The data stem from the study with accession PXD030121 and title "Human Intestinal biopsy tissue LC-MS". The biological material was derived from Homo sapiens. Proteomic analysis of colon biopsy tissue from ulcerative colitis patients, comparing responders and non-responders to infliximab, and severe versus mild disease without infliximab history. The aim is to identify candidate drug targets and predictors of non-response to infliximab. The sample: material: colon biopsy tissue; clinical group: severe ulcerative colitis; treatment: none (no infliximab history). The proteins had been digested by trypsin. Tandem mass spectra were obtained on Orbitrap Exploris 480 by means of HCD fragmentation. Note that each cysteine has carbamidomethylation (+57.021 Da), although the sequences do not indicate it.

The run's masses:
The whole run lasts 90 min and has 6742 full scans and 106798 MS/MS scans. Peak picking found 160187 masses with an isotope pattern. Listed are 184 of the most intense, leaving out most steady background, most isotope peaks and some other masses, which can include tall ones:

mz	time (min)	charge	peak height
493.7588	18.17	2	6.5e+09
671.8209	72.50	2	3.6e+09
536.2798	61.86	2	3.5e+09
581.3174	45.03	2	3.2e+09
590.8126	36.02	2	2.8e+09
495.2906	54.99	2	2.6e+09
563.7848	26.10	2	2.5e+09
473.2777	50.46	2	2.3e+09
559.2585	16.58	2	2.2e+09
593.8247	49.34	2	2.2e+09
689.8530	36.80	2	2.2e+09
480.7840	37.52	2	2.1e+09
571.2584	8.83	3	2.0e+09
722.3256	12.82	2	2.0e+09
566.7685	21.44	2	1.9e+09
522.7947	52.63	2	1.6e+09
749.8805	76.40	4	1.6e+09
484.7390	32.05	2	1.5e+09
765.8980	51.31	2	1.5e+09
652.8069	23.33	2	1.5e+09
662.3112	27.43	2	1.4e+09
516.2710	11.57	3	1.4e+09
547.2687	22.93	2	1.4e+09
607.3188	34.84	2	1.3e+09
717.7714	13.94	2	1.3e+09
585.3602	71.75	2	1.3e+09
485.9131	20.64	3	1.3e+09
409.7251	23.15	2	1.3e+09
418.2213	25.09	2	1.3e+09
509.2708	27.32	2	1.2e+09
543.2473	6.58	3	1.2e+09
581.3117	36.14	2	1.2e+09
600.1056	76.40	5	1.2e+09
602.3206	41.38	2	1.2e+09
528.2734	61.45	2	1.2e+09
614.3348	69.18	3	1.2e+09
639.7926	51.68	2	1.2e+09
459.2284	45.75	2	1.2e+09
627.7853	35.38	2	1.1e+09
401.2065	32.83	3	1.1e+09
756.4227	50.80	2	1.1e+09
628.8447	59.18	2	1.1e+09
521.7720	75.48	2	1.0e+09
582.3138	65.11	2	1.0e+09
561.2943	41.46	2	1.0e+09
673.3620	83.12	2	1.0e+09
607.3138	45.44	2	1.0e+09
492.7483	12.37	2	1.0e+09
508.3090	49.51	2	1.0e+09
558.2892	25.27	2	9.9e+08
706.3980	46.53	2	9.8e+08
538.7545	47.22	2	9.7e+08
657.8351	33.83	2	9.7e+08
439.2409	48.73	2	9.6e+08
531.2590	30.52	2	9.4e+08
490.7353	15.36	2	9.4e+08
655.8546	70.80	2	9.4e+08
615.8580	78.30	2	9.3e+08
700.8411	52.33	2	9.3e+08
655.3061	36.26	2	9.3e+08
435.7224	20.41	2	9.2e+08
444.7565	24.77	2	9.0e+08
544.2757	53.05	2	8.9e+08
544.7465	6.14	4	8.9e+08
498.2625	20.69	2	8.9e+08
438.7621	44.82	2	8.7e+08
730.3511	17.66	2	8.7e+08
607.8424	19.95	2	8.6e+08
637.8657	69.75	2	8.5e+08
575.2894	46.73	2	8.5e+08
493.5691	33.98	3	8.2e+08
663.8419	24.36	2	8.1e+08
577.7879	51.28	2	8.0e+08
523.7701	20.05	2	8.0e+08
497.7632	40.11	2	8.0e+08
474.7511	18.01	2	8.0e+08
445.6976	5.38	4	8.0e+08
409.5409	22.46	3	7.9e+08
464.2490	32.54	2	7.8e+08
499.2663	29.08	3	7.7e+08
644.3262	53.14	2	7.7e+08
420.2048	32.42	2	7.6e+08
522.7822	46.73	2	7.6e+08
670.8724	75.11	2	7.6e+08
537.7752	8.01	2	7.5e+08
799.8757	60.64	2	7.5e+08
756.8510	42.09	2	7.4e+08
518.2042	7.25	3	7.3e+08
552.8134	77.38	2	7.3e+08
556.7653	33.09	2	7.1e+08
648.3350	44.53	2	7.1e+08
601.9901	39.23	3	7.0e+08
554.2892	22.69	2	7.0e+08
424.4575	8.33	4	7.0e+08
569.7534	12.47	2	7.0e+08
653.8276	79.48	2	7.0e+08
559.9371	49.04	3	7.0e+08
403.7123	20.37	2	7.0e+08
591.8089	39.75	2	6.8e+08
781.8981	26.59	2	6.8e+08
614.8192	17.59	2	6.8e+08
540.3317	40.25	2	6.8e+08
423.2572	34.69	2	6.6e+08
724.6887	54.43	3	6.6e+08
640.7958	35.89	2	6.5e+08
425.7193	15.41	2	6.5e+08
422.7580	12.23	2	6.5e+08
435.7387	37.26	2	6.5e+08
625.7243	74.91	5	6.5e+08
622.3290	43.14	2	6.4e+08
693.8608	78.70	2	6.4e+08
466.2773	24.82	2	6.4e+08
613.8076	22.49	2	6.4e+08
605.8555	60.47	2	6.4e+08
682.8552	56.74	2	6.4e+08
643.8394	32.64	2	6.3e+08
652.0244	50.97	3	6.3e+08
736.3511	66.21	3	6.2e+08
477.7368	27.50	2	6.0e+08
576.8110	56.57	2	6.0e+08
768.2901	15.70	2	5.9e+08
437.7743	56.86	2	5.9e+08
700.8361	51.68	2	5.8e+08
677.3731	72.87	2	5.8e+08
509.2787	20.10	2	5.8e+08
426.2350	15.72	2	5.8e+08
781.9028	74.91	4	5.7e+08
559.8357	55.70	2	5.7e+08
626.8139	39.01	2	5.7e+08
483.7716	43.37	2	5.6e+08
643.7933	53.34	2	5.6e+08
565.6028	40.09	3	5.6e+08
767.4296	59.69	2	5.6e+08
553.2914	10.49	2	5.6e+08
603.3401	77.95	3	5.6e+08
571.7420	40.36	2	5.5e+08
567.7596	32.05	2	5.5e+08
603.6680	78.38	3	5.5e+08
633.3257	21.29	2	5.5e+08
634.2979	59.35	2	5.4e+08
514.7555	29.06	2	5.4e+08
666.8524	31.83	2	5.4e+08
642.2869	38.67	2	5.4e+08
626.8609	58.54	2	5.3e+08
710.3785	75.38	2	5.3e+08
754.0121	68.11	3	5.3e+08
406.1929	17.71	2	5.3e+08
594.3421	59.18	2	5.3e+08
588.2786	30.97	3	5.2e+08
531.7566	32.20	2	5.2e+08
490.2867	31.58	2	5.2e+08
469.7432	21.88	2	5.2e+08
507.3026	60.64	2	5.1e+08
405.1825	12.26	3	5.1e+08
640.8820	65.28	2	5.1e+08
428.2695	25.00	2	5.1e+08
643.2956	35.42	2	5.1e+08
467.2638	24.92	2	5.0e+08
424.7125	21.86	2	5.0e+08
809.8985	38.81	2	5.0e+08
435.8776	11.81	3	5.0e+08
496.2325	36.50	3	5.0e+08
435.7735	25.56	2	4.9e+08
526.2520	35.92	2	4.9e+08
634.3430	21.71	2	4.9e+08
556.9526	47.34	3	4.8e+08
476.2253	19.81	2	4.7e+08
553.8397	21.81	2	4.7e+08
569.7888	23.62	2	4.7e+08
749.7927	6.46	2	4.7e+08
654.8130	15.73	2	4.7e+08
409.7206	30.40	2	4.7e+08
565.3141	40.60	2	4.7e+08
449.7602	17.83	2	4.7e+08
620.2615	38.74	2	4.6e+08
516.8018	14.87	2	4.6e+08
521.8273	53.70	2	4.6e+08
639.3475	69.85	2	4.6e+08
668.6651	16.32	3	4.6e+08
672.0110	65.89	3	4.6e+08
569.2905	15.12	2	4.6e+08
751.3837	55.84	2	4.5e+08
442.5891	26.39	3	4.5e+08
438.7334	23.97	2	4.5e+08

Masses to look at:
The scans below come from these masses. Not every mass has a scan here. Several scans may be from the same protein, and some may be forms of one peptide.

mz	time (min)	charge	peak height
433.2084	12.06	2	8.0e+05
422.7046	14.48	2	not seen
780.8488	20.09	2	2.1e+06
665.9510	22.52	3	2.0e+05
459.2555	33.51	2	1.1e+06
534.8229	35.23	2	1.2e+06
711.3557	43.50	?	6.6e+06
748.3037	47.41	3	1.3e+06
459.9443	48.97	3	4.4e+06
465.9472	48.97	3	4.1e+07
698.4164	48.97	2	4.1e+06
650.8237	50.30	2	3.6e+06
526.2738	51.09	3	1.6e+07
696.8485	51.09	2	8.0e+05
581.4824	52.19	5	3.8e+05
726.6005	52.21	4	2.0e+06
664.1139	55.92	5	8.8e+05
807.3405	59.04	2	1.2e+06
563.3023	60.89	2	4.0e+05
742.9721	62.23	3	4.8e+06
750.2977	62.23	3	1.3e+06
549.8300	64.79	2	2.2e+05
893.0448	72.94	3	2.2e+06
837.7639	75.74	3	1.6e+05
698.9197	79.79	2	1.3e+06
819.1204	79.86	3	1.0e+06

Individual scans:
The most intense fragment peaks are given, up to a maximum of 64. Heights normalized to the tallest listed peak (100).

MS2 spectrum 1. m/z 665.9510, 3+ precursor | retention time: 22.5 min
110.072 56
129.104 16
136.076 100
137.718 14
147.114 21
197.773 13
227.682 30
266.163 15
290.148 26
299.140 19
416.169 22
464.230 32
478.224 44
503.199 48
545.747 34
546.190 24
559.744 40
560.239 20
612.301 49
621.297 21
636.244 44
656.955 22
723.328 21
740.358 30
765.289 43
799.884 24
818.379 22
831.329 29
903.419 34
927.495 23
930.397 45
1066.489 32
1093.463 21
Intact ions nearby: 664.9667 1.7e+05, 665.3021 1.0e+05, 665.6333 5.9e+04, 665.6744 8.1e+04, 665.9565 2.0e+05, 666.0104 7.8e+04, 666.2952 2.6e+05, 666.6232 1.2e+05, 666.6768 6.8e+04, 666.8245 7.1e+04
Interpretation: unidentified

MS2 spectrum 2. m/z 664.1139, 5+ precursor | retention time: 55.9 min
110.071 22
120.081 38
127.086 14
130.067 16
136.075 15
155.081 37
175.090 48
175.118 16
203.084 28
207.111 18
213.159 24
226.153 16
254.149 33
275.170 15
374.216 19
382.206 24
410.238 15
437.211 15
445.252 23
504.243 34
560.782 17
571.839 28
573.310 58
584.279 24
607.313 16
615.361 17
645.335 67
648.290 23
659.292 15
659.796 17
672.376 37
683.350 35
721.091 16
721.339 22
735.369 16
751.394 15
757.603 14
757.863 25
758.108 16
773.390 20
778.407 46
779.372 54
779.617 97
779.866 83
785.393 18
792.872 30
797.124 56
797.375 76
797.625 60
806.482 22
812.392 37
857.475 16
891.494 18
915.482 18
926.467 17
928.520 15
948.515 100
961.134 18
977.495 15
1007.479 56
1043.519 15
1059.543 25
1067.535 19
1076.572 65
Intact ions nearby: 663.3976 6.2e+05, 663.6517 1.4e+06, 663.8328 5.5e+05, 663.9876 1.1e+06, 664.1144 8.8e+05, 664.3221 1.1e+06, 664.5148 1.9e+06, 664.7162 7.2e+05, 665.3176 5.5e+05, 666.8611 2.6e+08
Interpretation: MASFCQEHLQPHFDSPAFQDHPLQPPVR [very low]
Source protein: E3 ubiquitin/ISG15 ligase TRIM25 (TRIM25, Q14258), if the peptide is right
Fragment assignments: 110.071 is H immonium | 120.081 is F immonium | 175.090 is a2 | 175.118 is y1 | 203.084 is b2 | 751.394 is y13^2 | 806.482 is y7

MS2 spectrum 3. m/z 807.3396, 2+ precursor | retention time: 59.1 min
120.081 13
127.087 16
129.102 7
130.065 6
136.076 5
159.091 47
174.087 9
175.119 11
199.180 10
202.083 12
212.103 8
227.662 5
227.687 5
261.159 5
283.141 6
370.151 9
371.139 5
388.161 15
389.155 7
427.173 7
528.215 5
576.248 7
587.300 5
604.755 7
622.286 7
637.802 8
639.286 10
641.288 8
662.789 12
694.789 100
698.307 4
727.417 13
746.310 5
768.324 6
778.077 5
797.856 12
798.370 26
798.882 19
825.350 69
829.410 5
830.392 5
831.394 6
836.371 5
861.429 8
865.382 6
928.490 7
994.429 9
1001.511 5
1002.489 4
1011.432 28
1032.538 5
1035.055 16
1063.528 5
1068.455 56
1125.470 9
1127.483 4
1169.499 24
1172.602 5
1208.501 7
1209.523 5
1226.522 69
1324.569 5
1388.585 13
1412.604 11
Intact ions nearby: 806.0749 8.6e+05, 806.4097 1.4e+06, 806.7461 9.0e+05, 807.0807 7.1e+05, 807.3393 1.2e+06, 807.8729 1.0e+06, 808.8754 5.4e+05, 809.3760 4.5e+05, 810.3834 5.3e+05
Interpretation: NSWGTGWGEN(-17.03)GYFR [moderate]
Source protein: Dipeptidyl peptidase 1 (CTSC, P53634), if the peptide is right
Fragment assignments: 120.081 is F immonium | 136.076 is Y immonium | 159.091 is W immonium | 174.087 is a2 | 175.119 is y1 | 202.083 is b2 | 370.151 is b3-H2O | 371.139 is b3-NH3 | 388.161 is b3 | 427.173 is b4-H2O | 528.215 is b5-H2O | 576.248 is y10-H2O^2 | 604.755 is y11-H2O^2 | 639.286 is y5 | 768.324 is y6 | 825.350 is y7 | 1011.432 is y8 | 1068.455 is y9 | 1169.499 is y10 | 1208.501 is y11-H2O | 1226.522 is y11 | 1412.604 is y12

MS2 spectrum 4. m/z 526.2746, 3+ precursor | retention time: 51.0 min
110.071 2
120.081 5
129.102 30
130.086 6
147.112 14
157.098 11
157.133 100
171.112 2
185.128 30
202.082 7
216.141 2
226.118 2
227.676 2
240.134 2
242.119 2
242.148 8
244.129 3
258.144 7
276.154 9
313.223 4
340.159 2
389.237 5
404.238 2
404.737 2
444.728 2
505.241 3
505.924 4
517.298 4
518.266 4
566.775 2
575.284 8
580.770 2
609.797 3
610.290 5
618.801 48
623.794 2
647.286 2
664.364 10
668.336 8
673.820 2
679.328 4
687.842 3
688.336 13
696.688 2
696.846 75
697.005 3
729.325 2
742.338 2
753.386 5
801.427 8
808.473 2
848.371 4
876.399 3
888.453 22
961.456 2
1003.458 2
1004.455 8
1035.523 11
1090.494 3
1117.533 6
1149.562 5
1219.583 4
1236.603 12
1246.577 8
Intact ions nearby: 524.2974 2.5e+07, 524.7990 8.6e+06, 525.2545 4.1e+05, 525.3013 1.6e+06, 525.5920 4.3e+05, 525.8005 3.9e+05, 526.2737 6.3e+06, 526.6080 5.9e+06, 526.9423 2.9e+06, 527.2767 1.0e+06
Interpretation: ALGVSNFSHFQIEK [very high]
Source protein: Aldo-keto reductase family 1 member B10 (AKR1B10, O60218)
Fragment assignments: 110.071 is H immonium | 120.081 is F immonium | 129.102 is y1-H2O | 130.086 is y1-NH3 | 147.112 is y1 | 157.098 is GV internal | 157.133 is a2 | 171.112 is LG internal | 185.128 is b2 | 202.082 is SN internal | 226.118 is GVS-H2O internal | 242.148 is b3 | 244.129 is GVS internal | 258.144 is y2-H2O | 276.154 is y2 | 389.237 is y3 | 444.728 is y7^2 | 517.298 is y4 | 518.266 is y8^2 | 566.775 is y9-NH3^2 | 575.284 is y9^2 | 609.797 is y10-H2O^2 | 610.290 is y10-NH3^2 | 618.801 is y10^2 | 664.364 is y5 | 668.336 is y11^2 | 687.842 is y12-H2O^2 | 688.336 is y12-NH3^2 | 696.846 is y12^2 | 753.386 is y13^2 | 801.427 is y6 | 888.453 is y7 | 1035.523 is y8 | 1149.562 is y9 | 1236.603 is y10

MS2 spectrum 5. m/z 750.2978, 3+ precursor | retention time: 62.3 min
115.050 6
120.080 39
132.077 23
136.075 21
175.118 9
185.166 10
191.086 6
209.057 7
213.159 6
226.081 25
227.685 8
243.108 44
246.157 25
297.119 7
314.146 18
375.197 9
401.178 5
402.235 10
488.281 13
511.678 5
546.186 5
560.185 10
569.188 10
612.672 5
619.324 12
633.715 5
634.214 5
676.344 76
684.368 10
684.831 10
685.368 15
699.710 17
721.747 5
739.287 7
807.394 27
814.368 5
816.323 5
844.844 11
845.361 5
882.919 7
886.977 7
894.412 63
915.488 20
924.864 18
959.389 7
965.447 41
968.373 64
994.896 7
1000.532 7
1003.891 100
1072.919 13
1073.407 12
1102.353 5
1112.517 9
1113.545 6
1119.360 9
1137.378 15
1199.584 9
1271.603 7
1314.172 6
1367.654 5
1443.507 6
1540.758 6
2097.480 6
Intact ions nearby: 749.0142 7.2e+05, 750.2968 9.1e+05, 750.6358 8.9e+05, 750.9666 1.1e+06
Interpretation: unassigned

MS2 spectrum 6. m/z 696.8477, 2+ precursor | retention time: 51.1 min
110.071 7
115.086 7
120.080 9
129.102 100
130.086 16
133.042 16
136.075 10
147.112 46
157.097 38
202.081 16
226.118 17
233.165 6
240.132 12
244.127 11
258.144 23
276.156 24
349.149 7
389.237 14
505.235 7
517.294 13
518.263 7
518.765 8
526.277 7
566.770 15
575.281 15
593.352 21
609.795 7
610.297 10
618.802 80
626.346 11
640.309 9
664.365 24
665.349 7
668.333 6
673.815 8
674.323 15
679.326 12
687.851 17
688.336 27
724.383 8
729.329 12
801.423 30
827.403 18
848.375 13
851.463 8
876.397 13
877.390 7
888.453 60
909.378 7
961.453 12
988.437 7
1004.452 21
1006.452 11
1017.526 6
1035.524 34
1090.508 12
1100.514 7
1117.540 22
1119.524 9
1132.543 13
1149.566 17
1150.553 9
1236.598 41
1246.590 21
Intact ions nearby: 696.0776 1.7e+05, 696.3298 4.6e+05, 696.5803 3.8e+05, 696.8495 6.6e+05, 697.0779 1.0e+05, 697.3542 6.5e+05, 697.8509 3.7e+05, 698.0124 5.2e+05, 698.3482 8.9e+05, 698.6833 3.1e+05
Compared with scan 4, this peptide measures about 184.12 Da lighter. The two peak together, so the shorter may have broken off the longer in the ion source. Shared peaks include scan 4's y7, y8, y8^2, y9, y9^2, y10, y10^2 and y11^2.
Interpretation: GVSNFSHFQIEK [very high]
Source protein: Aldo-keto reductase family 1 member B10 (AKR1B10, O60218)
Fragment assignments: 110.071 is H immonium | 120.080 is F immonium | 129.102 is a2 | 130.086 is y1-NH3 | 147.112 is y1 | 157.097 is b2 | 202.081 is SN internal | 226.118 is b3-H2O | 244.127 is b3 | 258.144 is y2-H2O | 276.156 is y2 | 349.149 is SNF internal | 389.237 is y3 | 505.235 is b5 | 517.294 is y4 | 518.263 is y8^2 | 518.765 is y8^2 isotope | 526.277 is HFQI internal | 566.770 is y9-NH3^2 | 575.281 is y9^2 | 609.795 is y10-H2O^2 | 610.297 is y10-NH3^2 | 618.802 is y10^2 | 664.365 is y5 | 668.333 is y11^2 | 687.851 is precursor-H2O^2 | 688.336 is precursor-NH3^2 | 729.329 is b7 | 801.423 is y6 | 876.397 is b8 | 888.453 is y7 | 1004.452 is b9 | 1035.524 is y8 | 1100.514 is b10-NH3 | 1117.540 is b10 | 1132.543 is y9-NH3 | 1149.566 is y9 | 1236.598 is y10 | 1246.590 is b11

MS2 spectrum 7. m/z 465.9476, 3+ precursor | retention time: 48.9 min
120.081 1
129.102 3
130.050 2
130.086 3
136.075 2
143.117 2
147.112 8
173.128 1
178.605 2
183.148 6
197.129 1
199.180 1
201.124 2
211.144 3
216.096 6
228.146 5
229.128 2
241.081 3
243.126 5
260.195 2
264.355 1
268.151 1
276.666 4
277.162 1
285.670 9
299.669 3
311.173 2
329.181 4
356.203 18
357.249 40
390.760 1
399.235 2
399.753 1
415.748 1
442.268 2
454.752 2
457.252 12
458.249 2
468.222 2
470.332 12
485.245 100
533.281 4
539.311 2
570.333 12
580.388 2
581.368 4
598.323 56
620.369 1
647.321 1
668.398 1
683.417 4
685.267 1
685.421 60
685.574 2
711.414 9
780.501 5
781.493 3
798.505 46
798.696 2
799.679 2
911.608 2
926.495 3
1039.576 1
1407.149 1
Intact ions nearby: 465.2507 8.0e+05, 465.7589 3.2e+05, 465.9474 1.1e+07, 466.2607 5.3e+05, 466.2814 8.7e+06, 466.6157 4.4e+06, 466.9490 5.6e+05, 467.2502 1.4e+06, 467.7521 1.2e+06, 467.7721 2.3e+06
Interpretation: RAQEILSQLPIK [very high]
Source protein: Glutaredoxin-1 (GLRX, P35754)
Fragment assignments: 129.102 is y1-H2O | 130.086 is y1-NH3 | 147.112 is y1 | 173.128 is LS-CO internal | 178.605 is b3^2 | 183.148 is LP-CO internal | 201.124 is LS internal | 211.144 is LP internal | 216.096 is SQ internal | 228.146 is b2 | 243.126 is b4^2 | 260.195 is y2 | 299.669 is b5^2 | 311.173 is LSQ-H2O internal | 329.181 is LSQ internal | 356.203 is b3 | 357.249 is y3 | 399.753 is y7^2 | 442.268 is ILSQ internal | 454.752 is b8-H2O^2 | 457.252 is a4 | 468.222 is b4-NH3 | 470.332 is y4 | 485.245 is b4 | 570.333 is a5 | 581.368 is y5-NH3 | 598.323 is b5 | 620.369 is y11^2 | 668.398 is y6-NH3 | 683.417 is a6 | 685.421 is y6 | 711.414 is b6 | 780.501 is y7-H2O | 781.493 is y7-NH3 | 798.505 is y7 | 926.495 is b8 | 1039.576 is b9

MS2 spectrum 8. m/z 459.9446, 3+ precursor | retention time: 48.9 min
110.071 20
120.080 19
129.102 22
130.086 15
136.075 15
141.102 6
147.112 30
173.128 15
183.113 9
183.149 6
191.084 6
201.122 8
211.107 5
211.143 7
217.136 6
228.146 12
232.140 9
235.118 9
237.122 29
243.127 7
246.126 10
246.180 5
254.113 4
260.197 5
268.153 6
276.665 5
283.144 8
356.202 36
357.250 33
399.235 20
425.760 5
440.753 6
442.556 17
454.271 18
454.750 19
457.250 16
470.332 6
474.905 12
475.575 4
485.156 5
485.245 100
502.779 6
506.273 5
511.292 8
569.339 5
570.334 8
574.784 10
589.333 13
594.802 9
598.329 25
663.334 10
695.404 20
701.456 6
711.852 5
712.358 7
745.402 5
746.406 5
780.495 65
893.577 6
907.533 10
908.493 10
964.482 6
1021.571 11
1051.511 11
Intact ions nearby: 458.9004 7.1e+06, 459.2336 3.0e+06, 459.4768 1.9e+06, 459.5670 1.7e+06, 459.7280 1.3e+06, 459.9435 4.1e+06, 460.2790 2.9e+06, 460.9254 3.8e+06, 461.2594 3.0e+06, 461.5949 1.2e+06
Against scan 7, the neutral mass is about 18.01 Da lighter. Recurring here: scan 7's b3, b4, b4^2, b5, y1, y2, y3 and y4. Moved by the same mass: scan 7's b8 to 908.493, b9 to 1021.571, y7 to 780.495.
Interpretation: RAQEILS(-18.01)QLPIK [high]
Source protein: Glutaredoxin-1 (GLRX, P35754)
Fragment assignments: 129.102 is y1-H2O | 130.086 is y1-NH3 | 147.112 is y1 | 183.113 is LS(-18.01) internal | 183.149 is LP-CO internal | 211.143 is LP internal | 228.146 is b2 | 243.127 is b4^2 | 260.197 is y2 | 356.202 is b3 | 357.250 is y3 | 454.271 is precursor-NH3^3 | 454.750 is b8^2 | 457.250 is a4 | 470.332 is y4 | 485.245 is b4 | 502.779 is b9-NH3^2 | 511.292 is b9^2 | 570.334 is a5 | 598.329 is b5 | 780.495 is y7 | 893.577 is y8 | 908.493 is b8 | 1021.571 is b9

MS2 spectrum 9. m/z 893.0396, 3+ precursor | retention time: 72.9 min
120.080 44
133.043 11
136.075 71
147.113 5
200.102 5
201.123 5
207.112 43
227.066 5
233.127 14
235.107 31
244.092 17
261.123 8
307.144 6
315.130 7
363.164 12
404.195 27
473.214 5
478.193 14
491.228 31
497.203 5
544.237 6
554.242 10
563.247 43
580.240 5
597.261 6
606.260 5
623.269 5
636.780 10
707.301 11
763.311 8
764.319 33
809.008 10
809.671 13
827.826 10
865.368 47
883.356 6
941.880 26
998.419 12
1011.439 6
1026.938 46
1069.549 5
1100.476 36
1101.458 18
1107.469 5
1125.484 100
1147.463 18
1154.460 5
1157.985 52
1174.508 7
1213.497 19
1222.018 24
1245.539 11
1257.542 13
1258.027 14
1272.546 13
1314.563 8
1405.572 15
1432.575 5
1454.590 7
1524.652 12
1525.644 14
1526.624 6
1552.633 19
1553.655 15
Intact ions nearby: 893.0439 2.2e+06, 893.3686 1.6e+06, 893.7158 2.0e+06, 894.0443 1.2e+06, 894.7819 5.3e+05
Interpretation: YAQDFGLVEEACFPYTGTDSPCK with a sodium ion in place of a proton (+21.982 Da) (unlocalised) [high]
Source protein: Dipeptidyl peptidase 1 (CTSC, P53634)
Fragment assignments: 120.080 is F immonium | 133.043 is C(cam) immonium | 136.075 is Y immonium | 147.113 is y1 | 200.102 is AQ internal | 207.112 is a2 | 233.127 is PY-CO internal | 235.107 is b2 | 244.092 is QD internal | 261.123 is PY internal | 307.144 is y2 | 315.130 is AQD internal | 363.164 is b3 | 404.195 is y3 | 473.214 is y4-H2O | 478.193 is b4 | 491.228 is y4 | 554.242 is y10-H2O^2 | 563.247 is y10^2 | 606.260 is y5 | 636.780 is y11^2 | 707.301 is y6 | 764.319 is y7 | 827.826 is y14^2 | 865.368 is y8 | 883.356 is y15-H2O^2 | 941.880 is y16^2 | 998.419 is y17^2 | 1026.938 is y18^2 | 1100.476 is y19^2 | 1107.469 is y10-H2O | 1125.484 is y10 | 1157.985 is y20^2 | 1174.508 is b10 | 1213.497 is y21-NH3^2 | 1222.018 is y21^2 | 1245.539 is b11 | 1257.542 is y22^2 | 1272.546 is y11 | 1405.572 is b12 | 1432.575 is y12 | 1552.633 is b13

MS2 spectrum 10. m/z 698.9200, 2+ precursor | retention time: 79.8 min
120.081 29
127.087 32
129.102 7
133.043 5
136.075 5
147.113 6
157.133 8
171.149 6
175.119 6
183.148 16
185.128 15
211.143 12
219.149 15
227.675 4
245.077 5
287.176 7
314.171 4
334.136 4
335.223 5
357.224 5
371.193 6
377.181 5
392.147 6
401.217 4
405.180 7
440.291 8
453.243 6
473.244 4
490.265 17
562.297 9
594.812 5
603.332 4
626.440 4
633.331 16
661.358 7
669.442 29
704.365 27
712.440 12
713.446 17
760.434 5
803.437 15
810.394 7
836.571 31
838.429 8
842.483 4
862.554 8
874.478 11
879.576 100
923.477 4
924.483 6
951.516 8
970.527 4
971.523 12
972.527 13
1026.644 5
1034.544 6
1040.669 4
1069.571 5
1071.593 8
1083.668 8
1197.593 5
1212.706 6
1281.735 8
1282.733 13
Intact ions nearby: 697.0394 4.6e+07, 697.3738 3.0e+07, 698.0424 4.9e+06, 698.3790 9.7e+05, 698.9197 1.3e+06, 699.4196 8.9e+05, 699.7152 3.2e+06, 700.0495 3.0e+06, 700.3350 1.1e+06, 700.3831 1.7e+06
Interpretation: LAEGFPLPLLK(+43.01)R [high]
Source protein: Lipopolysaccharide-binding protein (LBP, P18428)
Fragment assignments: 120.081 is F immonium | 157.133 is a2 | 175.119 is y1 | 185.128 is b2 | 314.171 is b3 | 371.193 is b4 | 405.180 is AEGF internal | 440.291 is y7^2 | 669.442 is y5 | 862.554 is y7-NH3 | 879.576 is y7 | 1026.644 is y8 | 1083.668 is y9 | 1212.706 is y10

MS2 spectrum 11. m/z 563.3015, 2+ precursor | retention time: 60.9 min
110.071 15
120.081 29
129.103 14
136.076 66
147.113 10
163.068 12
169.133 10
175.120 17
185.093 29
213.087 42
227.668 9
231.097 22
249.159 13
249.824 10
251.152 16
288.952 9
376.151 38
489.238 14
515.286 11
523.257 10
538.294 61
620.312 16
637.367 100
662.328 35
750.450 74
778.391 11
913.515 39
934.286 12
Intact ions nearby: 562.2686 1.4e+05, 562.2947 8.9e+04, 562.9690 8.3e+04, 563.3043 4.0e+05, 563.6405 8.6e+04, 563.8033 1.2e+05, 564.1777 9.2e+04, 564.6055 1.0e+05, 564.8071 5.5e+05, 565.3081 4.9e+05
Interpretation: DPYLVSYLR [very high]
Source protein: Caspase recruitment domain-containing protein 8 (CARD8, Q9Y2G2)
Fragment assignments: 136.076 is Y immonium | 175.120 is y1 | 185.093 is a2 | 213.087 is b2 | 376.151 is b3 | 489.238 is b4 | 538.294 is y4 | 637.367 is y5 | 750.450 is y6 | 913.515 is y7

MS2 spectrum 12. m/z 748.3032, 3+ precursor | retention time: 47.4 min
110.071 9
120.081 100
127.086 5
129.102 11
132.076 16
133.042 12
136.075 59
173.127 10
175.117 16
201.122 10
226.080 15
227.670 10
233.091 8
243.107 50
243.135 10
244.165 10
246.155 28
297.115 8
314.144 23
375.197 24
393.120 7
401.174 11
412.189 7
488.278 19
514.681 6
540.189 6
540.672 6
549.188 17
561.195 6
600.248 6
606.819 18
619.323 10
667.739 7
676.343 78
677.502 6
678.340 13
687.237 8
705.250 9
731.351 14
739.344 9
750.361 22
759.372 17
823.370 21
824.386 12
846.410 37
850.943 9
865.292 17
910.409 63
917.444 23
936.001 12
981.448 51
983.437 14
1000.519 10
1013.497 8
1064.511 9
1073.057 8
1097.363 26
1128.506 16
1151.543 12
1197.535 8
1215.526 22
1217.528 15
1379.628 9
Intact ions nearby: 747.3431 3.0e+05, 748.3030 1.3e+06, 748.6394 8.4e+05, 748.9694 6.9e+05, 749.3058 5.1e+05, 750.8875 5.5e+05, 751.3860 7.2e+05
Interpretation: NQASCGSCYSFASM(+15.99)GMLEAR [very high]
Source protein: Dipeptidyl peptidase 1 (CTSC, P53634)
Fragment assignments: 120.081 is F immonium | 133.042 is C(cam) immonium | 136.075 is Y immonium | 175.117 is y1 | 226.080 is b2-NH3 | 243.107 is b2 | 243.135 is LE internal | 246.155 is y2 | 297.115 is b3-NH3 | 314.144 is b3 | 375.197 is y3 | 401.174 is b4 | 412.189 is y7^2 | 488.278 is y4 | 561.195 is b5 | 619.323 is y5 | 676.343 is y6 | 687.237 is b7-H2O | 705.250 is b7 | 823.370 is y7 | 846.410 is y8-CH4SO | 865.292 is b8 | 910.409 is y8 | 917.444 is y9-CH4SO | 981.448 is y9 | 1064.511 is y10-CH4SO | 1097.363 is b10-H2O | 1128.506 is y10 | 1151.543 is y11-CH4SO | 1197.535 is y11-H2O | 1215.526 is y11

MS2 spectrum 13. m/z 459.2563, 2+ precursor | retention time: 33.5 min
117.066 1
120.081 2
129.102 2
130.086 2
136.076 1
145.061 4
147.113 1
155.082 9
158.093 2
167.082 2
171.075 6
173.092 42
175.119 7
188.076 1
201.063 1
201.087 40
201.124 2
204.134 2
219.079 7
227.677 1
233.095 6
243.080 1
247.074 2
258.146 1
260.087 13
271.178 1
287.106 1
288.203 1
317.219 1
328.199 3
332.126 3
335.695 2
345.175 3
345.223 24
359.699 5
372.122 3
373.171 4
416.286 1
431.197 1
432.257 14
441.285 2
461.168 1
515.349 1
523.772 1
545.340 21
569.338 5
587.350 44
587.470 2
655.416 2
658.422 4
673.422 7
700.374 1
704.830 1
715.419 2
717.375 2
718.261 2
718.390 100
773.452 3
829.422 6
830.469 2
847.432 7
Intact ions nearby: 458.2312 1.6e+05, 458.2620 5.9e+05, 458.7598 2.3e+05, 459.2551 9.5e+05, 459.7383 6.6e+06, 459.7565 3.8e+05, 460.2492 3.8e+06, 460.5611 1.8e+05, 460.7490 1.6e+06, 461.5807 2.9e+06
Interpretation: SGDIISGLR [very high]
Source protein: Alpha-N-acetylgalactosaminidase (NAGA, P17050)
Fragment assignments: 117.066 is a2 | 145.061 is b2 | 158.093 is y1-NH3 | 175.119 is y1 | 258.146 is ISG internal | 260.087 is b3 | 271.178 is y2-NH3 | 288.203 is y2 | 328.199 is y3-NH3 | 345.175 is a4 | 345.223 is y3 | 373.171 is b4 | 432.257 is y4 | 545.340 is y5 | 658.422 is y6 | 773.452 is y7 | 830.469 is y8

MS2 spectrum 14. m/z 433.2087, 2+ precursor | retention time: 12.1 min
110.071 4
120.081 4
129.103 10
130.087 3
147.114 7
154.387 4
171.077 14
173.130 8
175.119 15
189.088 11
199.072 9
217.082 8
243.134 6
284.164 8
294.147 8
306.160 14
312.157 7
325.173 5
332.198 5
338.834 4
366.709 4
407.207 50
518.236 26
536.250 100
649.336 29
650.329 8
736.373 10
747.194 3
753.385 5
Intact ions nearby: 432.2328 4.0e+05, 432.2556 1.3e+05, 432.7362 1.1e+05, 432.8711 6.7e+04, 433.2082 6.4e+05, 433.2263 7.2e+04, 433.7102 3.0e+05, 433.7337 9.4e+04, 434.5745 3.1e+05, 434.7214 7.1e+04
Interpretation: ESIETMR [very high]
Source protein: Transmembrane emp24 domain-containing protein 1 (TMED1, Q13445)
Fragment assignments: 175.119 is y1 | 189.088 is a2 | 199.072 is b2-H2O | 217.082 is b2 | 243.134 is IE internal | 306.160 is y2 | 312.157 is b3-H2O | 325.173 is y5^2 | 407.207 is y3 | 518.236 is y4-H2O | 536.250 is y4 | 649.336 is y5 | 736.373 is y6

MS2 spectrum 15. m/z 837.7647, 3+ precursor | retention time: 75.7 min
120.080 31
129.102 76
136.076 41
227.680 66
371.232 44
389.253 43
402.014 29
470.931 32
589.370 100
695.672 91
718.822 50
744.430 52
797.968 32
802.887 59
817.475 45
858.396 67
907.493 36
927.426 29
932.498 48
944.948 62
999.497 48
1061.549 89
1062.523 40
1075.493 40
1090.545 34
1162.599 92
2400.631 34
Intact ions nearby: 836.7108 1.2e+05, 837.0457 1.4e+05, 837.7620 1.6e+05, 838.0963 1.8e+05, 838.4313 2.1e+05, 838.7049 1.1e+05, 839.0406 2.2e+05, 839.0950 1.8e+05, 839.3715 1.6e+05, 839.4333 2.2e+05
Interpretation: IKEPLYYWQQTEDDLTVTIR [high]
Source protein: NudC domain-containing protein 1 (NUDCD1, Q96RS6)
Fragment assignments: 136.076 is Y immonium | 371.232 is b3 | 389.253 is y3 | 589.370 is y5 | 744.430 is b6 | 802.887 is y13^2 | 817.475 is y7 | 907.493 is b7 | 932.498 is y8 | 1061.549 is y9 | 1062.523 is y17-NH3^2 | 1162.599 is y10

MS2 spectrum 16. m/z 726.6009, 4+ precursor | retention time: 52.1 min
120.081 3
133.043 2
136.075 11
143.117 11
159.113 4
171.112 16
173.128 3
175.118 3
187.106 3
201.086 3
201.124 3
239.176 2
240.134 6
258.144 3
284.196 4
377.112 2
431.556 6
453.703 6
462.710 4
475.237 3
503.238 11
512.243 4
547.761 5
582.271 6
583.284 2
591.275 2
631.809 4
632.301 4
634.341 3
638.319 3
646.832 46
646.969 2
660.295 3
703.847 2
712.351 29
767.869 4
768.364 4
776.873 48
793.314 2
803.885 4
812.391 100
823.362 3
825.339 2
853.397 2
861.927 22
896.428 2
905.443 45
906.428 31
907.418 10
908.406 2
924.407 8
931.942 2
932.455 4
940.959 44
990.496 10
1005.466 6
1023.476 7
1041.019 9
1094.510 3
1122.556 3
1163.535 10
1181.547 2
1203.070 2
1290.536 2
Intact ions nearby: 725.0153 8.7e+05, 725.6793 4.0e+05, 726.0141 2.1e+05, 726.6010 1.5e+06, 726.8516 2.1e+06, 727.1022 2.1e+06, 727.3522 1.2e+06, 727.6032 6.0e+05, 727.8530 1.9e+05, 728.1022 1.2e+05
Interpretation: VALSECYTVASVAEMPQNYRPHPQR [very high]
Source protein: E3 ubiquitin/ISG15 ligase TRIM25 (TRIM25, Q14258)
Fragment assignments: 133.043 is C(cam) immonium | 136.075 is Y immonium | 143.117 is a2 | 159.113 is SV-CO internal | 171.112 is b2 | 173.128 is LS-CO internal | 175.118 is y1 | 187.106 is SV internal | 201.086 is AE internal | 201.124 is LS internal | 240.134 is VAS-H2O internal | 258.144 is VAS internal | 284.196 is b3 | 377.112 is SEC internal | 431.556 is y10^3 | 475.237 is y11^3 | 632.301 is a6 | 634.341 is y5 | 638.319 is y10-NH3^2 | 646.832 is y10^2 | 660.295 is b6 | 712.351 is y11^2 | 767.869 is y12-H2O^2 | 768.364 is y12-NH3^2 | 776.873 is y12^2 | 803.885 is y13-NH3^2 | 812.391 is y13^2 | 823.362 is b7 | 861.927 is y14^2 | 896.428 is y15-H2O^2 | 905.443 is y15^2 | 924.407 is b8 | 932.455 is y16-NH3^2 | 940.959 is y16^2 | 990.496 is y17^2 | 1005.466 is b9-H2O | 1023.476 is b9 | 1041.019 is y18^2 | 1094.510 is b10 | 1122.556 is y19^2 | 1163.535 is b11-H2O | 1181.547 is b11

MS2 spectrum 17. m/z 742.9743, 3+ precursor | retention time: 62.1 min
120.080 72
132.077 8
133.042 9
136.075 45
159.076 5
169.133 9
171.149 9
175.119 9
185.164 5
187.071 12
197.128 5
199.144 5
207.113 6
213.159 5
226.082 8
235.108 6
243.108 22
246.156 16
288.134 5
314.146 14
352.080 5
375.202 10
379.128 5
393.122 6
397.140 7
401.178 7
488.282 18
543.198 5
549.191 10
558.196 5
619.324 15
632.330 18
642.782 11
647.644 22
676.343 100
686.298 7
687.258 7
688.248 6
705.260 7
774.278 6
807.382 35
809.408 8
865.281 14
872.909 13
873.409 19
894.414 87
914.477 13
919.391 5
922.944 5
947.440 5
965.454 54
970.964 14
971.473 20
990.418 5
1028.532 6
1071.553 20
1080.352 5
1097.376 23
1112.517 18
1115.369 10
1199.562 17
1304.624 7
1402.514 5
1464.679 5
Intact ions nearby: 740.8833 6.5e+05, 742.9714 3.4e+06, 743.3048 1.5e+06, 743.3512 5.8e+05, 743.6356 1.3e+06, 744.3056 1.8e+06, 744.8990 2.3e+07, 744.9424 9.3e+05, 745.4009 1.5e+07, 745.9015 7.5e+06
Compared with scan 12, this peptide measures about 15.99 Da lighter. Recurring here: that scan's b7, b8, y1, y2, y3, y4, y5 and y6. Shifted by that mass: that scan's y7 to 807.382, y8 to 894.414, y9 to 965.454, y10 to 1112.517, y11 to 1199.562.
Interpretation: NQASCGSCYSFASMGMLEAR [very high]
Source protein: Dipeptidyl peptidase 1 (CTSC, P53634)
Fragment assignments: 120.080 is F immonium | 133.042 is C(cam) immonium | 136.075 is Y immonium | 159.076 is AS internal | 175.119 is y1 | 207.113 is SF-CO internal | 226.082 is b2-NH3 | 235.108 is SF internal | 243.108 is b2 | 246.156 is y2 | 314.146 is b3 | 375.202 is y3 | 401.178 is b4 | 488.282 is y4 | 543.198 is b5-H2O | 619.324 is y5 | 676.343 is y6 | 687.258 is b7-H2O | 705.260 is b7 | 807.382 is y7 | 865.281 is b8 | 894.414 is y8 | 947.440 is y9-H2O | 965.454 is y9 | 1097.376 is b10-H2O | 1112.517 is y10 | 1199.562 is y11 | 1402.514 is b13-H2O

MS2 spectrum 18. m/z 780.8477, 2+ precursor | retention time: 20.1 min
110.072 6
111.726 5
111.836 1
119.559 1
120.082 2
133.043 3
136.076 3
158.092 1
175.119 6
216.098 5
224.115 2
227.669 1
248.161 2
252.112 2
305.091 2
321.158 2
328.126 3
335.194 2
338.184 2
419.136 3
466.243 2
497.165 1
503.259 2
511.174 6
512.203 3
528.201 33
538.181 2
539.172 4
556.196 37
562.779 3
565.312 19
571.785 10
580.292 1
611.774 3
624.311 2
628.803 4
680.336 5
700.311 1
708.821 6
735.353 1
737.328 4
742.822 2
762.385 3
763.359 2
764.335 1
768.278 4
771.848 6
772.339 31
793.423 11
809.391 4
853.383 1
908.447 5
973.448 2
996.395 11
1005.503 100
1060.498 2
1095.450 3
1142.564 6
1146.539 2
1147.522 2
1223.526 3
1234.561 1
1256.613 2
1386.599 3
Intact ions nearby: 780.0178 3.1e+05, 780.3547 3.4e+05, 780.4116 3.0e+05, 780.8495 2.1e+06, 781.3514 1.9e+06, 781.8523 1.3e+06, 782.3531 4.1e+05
Interpretation: SGCNHPDLDVQYR [very high]
Source protein: Urokinase plasminogen activator surface receptor (PLAUR, Q03405)
Fragment assignments: 110.072 is H immonium | 133.043 is C(cam) immonium | 136.076 is Y immonium | 158.092 is y1-NH3 | 175.119 is y1 | 224.115 is NH-CO internal | 252.112 is NH internal | 305.091 is b3 | 321.158 is y2-NH3 | 338.184 is y2 | 419.136 is b4 | 466.243 is y3 | 503.259 is y8^2 | 528.201 is a5 | 538.181 is b5-H2O | 539.172 is b5-NH3 | 556.196 is b5 | 562.779 is y9-H2O^2 | 565.312 is y4 | 571.785 is y9^2 | 628.803 is y10^2 | 680.336 is y5 | 700.311 is y11-NH3^2 | 708.821 is y11^2 | 737.328 is y12^2 | 768.278 is b7 | 771.848 is precursor-H2O^2 | 772.339 is precursor-NH3^2 | 793.423 is y6 | 908.447 is y7 | 996.395 is b9 | 1005.503 is y8 | 1095.450 is b10 | 1142.564 is y9 | 1223.526 is b11 | 1256.613 is y10

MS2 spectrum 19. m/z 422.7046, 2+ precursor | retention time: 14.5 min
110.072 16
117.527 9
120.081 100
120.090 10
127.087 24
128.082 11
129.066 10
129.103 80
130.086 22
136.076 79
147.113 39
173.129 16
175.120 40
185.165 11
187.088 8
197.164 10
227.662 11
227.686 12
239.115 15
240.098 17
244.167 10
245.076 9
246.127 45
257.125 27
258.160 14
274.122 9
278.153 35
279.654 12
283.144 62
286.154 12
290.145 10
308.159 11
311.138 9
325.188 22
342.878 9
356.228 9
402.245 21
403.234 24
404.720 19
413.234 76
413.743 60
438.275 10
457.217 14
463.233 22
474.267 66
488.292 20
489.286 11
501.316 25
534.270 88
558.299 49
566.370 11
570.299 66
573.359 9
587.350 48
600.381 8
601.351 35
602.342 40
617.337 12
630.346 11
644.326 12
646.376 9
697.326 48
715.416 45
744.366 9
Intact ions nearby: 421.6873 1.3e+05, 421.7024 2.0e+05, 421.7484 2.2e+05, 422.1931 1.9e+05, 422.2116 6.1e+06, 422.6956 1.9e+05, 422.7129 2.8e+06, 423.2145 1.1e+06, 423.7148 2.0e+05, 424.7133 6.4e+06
Interpretation: FYAGQMK [high]
Source protein: Caspase recruitment domain-containing protein 8 (CARD8, Q9Y2G2)
Fragment assignments: 120.081 is F immonium | 129.103 is y1-H2O | 130.086 is y1-NH3 | 136.076 is Y immonium | 147.113 is y1 | 257.125 is AGQ internal | 278.153 is y2 | 283.144 is a2 | 311.138 is b2 | 463.233 is y4 | 534.270 is y5

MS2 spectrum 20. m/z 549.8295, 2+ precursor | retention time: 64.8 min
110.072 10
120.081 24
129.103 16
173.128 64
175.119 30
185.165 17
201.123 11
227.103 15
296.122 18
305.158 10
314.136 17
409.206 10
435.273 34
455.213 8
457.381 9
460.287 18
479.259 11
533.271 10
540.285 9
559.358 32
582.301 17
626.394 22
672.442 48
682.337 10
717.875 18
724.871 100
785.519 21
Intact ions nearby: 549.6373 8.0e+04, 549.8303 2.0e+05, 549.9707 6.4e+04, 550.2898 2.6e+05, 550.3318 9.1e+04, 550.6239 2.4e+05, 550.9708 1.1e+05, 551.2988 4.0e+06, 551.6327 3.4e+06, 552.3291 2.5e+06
Interpretation: DPTLLVSVVR [very high]
Source protein: Exocyst complex component 3 (EXOC3, O60645)
Fragment assignments: 175.119 is y1 | 296.122 is b3-H2O | 314.136 is b3 | 409.206 is b4-H2O | 435.273 is y8-NH3^2 | 460.287 is y4 | 559.358 is y5 | 672.442 is y6 | 785.519 is y7

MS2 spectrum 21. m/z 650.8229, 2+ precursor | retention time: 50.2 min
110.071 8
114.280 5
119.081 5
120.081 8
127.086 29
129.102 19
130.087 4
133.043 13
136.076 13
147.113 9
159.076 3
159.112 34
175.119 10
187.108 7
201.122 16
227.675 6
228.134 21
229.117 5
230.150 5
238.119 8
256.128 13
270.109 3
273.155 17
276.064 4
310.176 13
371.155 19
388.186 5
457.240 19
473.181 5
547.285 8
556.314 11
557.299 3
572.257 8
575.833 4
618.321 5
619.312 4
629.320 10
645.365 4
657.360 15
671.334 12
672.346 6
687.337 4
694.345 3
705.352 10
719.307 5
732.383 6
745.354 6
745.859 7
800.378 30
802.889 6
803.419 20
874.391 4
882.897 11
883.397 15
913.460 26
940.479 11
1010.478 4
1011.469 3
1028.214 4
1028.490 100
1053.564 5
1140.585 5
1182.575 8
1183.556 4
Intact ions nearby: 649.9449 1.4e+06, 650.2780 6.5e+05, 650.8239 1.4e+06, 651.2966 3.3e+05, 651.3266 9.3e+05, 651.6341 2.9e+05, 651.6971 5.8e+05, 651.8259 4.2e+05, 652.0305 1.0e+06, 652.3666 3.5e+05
Interpretation: TK(+43.01)DIEDVFYK [high]
Source protein: Serine/arginine-rich splicing factor 1 (SRSF1, Q07955)
Fragment assignments: 120.081 is F immonium | 129.102 is y1-H2O | 130.087 is y1-NH3 | 136.076 is Y immonium | 147.113 is y1 | 201.122 is DI-CO internal | 229.117 is DI internal | 256.128 is b2-NH3 | 273.155 is b2 | 310.176 is y2 | 371.155 is b3-NH3 | 388.186 is b3 | 457.240 is y3 | 556.314 is y4 | 671.334 is y5 | 800.378 is y6 | 913.460 is y7 | 1010.478 is y8-H2O | 1011.469 is y8-NH3 | 1028.490 is y8 | 1182.575 is y9-NH3

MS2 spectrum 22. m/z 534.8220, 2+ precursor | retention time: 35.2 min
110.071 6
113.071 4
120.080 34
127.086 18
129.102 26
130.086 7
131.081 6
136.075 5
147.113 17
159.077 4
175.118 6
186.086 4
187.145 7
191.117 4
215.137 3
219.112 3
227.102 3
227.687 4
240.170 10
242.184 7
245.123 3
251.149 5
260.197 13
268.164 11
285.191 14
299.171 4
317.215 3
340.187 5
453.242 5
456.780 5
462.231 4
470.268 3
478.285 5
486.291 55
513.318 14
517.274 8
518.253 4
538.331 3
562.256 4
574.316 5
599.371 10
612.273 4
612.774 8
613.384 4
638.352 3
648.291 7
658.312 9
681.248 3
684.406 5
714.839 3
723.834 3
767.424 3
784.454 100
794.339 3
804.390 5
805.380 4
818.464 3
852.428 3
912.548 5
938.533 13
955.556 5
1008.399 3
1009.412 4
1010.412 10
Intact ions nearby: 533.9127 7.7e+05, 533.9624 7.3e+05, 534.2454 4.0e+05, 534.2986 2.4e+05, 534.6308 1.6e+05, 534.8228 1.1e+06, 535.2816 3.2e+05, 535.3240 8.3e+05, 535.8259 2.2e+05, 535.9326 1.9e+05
Interpretation: LK(+43.01)GQIPEIK [high]
Source protein: Prefoldin subunit 3 (VBP1, P61758)
Fragment assignments: 129.102 is y1-H2O | 130.086 is y1-NH3 | 147.113 is y1 | 186.086 is GQ internal | 227.102 is PE internal | 242.184 is y2-H2O | 260.197 is y2 | 268.164 is b2-NH3 | 285.191 is b2 | 299.171 is GQI internal | 340.187 is IPE internal | 453.242 is b4-NH3 | 470.268 is b4 | 478.285 is y8^2 | 486.291 is y4 | 599.371 is y5 | 767.424 is y7-NH3 | 784.454 is y7 | 938.533 is y8-NH3 | 955.556 is y8

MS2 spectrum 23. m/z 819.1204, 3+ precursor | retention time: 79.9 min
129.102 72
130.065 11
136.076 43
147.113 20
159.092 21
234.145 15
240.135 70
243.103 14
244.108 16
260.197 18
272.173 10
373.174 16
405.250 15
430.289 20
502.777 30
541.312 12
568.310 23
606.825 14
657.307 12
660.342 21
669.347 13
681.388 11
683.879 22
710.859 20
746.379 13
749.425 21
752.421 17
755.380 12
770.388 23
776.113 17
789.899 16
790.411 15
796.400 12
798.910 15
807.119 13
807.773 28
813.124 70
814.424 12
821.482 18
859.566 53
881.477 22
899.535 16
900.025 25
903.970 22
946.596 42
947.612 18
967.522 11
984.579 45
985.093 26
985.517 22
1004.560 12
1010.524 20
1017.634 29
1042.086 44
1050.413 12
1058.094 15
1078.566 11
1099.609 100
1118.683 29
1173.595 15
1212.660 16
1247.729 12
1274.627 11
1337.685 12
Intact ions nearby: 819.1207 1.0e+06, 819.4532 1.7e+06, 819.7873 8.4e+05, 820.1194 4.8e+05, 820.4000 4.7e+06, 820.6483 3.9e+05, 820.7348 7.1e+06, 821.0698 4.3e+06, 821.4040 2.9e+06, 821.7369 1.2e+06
Interpretation: unknown

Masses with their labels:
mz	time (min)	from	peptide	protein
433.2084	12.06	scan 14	ESIETMR	TMED1
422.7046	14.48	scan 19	FYAGQMK	CARD8
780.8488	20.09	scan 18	SGCNHPDLDVQYR	PLAUR
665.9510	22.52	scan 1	unassigned	-
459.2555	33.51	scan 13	SGDIISGLR	NAGA
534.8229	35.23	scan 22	LK(+43.01)GQIPEIK	VBP1
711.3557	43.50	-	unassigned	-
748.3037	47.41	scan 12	NQASCGSCYSFASM(+15.99)GMLEAR	CTSC
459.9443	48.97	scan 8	RAQEILS(-18.01)QLPIK	GLRX
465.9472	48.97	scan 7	RAQEILSQLPIK	GLRX
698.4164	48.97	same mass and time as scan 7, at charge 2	RAQEILSQLPIK	GLRX
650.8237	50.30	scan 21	TK(+43.01)DIEDVFYK	SRSF1
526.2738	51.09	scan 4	ALGVSNFSHFQIEK	AKR1B10
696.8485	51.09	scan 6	GVSNFSHFQIEK	AKR1B10
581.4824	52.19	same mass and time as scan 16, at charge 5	VALSECYTVASVAEMPQNYRPHPQR	TRIM25
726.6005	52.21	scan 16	VALSECYTVASVAEMPQNYRPHPQR	TRIM25
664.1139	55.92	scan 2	MASFCQEHLQPHFDSPAFQDHPLQPPVR (only a guess)	TRIM25, if the peptide is right
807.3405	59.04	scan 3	NSWGTGWGEN(-17.03)GYFR (uncertain)	CTSC, if the peptide is right
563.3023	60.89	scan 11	DPYLVSYLR	CARD8
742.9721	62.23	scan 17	NQASCGSCYSFASMGMLEAR	CTSC
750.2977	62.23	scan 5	unassigned	-
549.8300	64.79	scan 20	DPTLLVSVVR	EXOC3
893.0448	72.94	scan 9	YAQDFGLVEEACFPYTGTDSPCK, carrying a sodium ion in place of a proton (+21.982 Da) at an undetermined site	CTSC
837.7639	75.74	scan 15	IKEPLYYWQQTEDDLTVTIR	NUDCD1
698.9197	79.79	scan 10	LAEGFPLPLLK(+43.01)R	LBP
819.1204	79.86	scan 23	unassigned	-

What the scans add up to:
- Scans 4 and 6: 2 peptides of Aldo-keto reductase family 1 member B10 (AKR1B10, O60218). These scans cover residues 156-169 of its 316 residues.
- Scans 9, 12 and 17: 2 peptides of Dipeptidyl peptidase 1 (CTSC, P53634). These scans cover residues 251-270 and 310-332 of its 463 residues. Scan 3 may belong here too.
- Scans 11 and 19: 2 peptides of Caspase recruitment domain-containing protein 8 (CARD8, Q9Y2G2). These scans cover residues 405-411 and 525-533 of its 537 residues.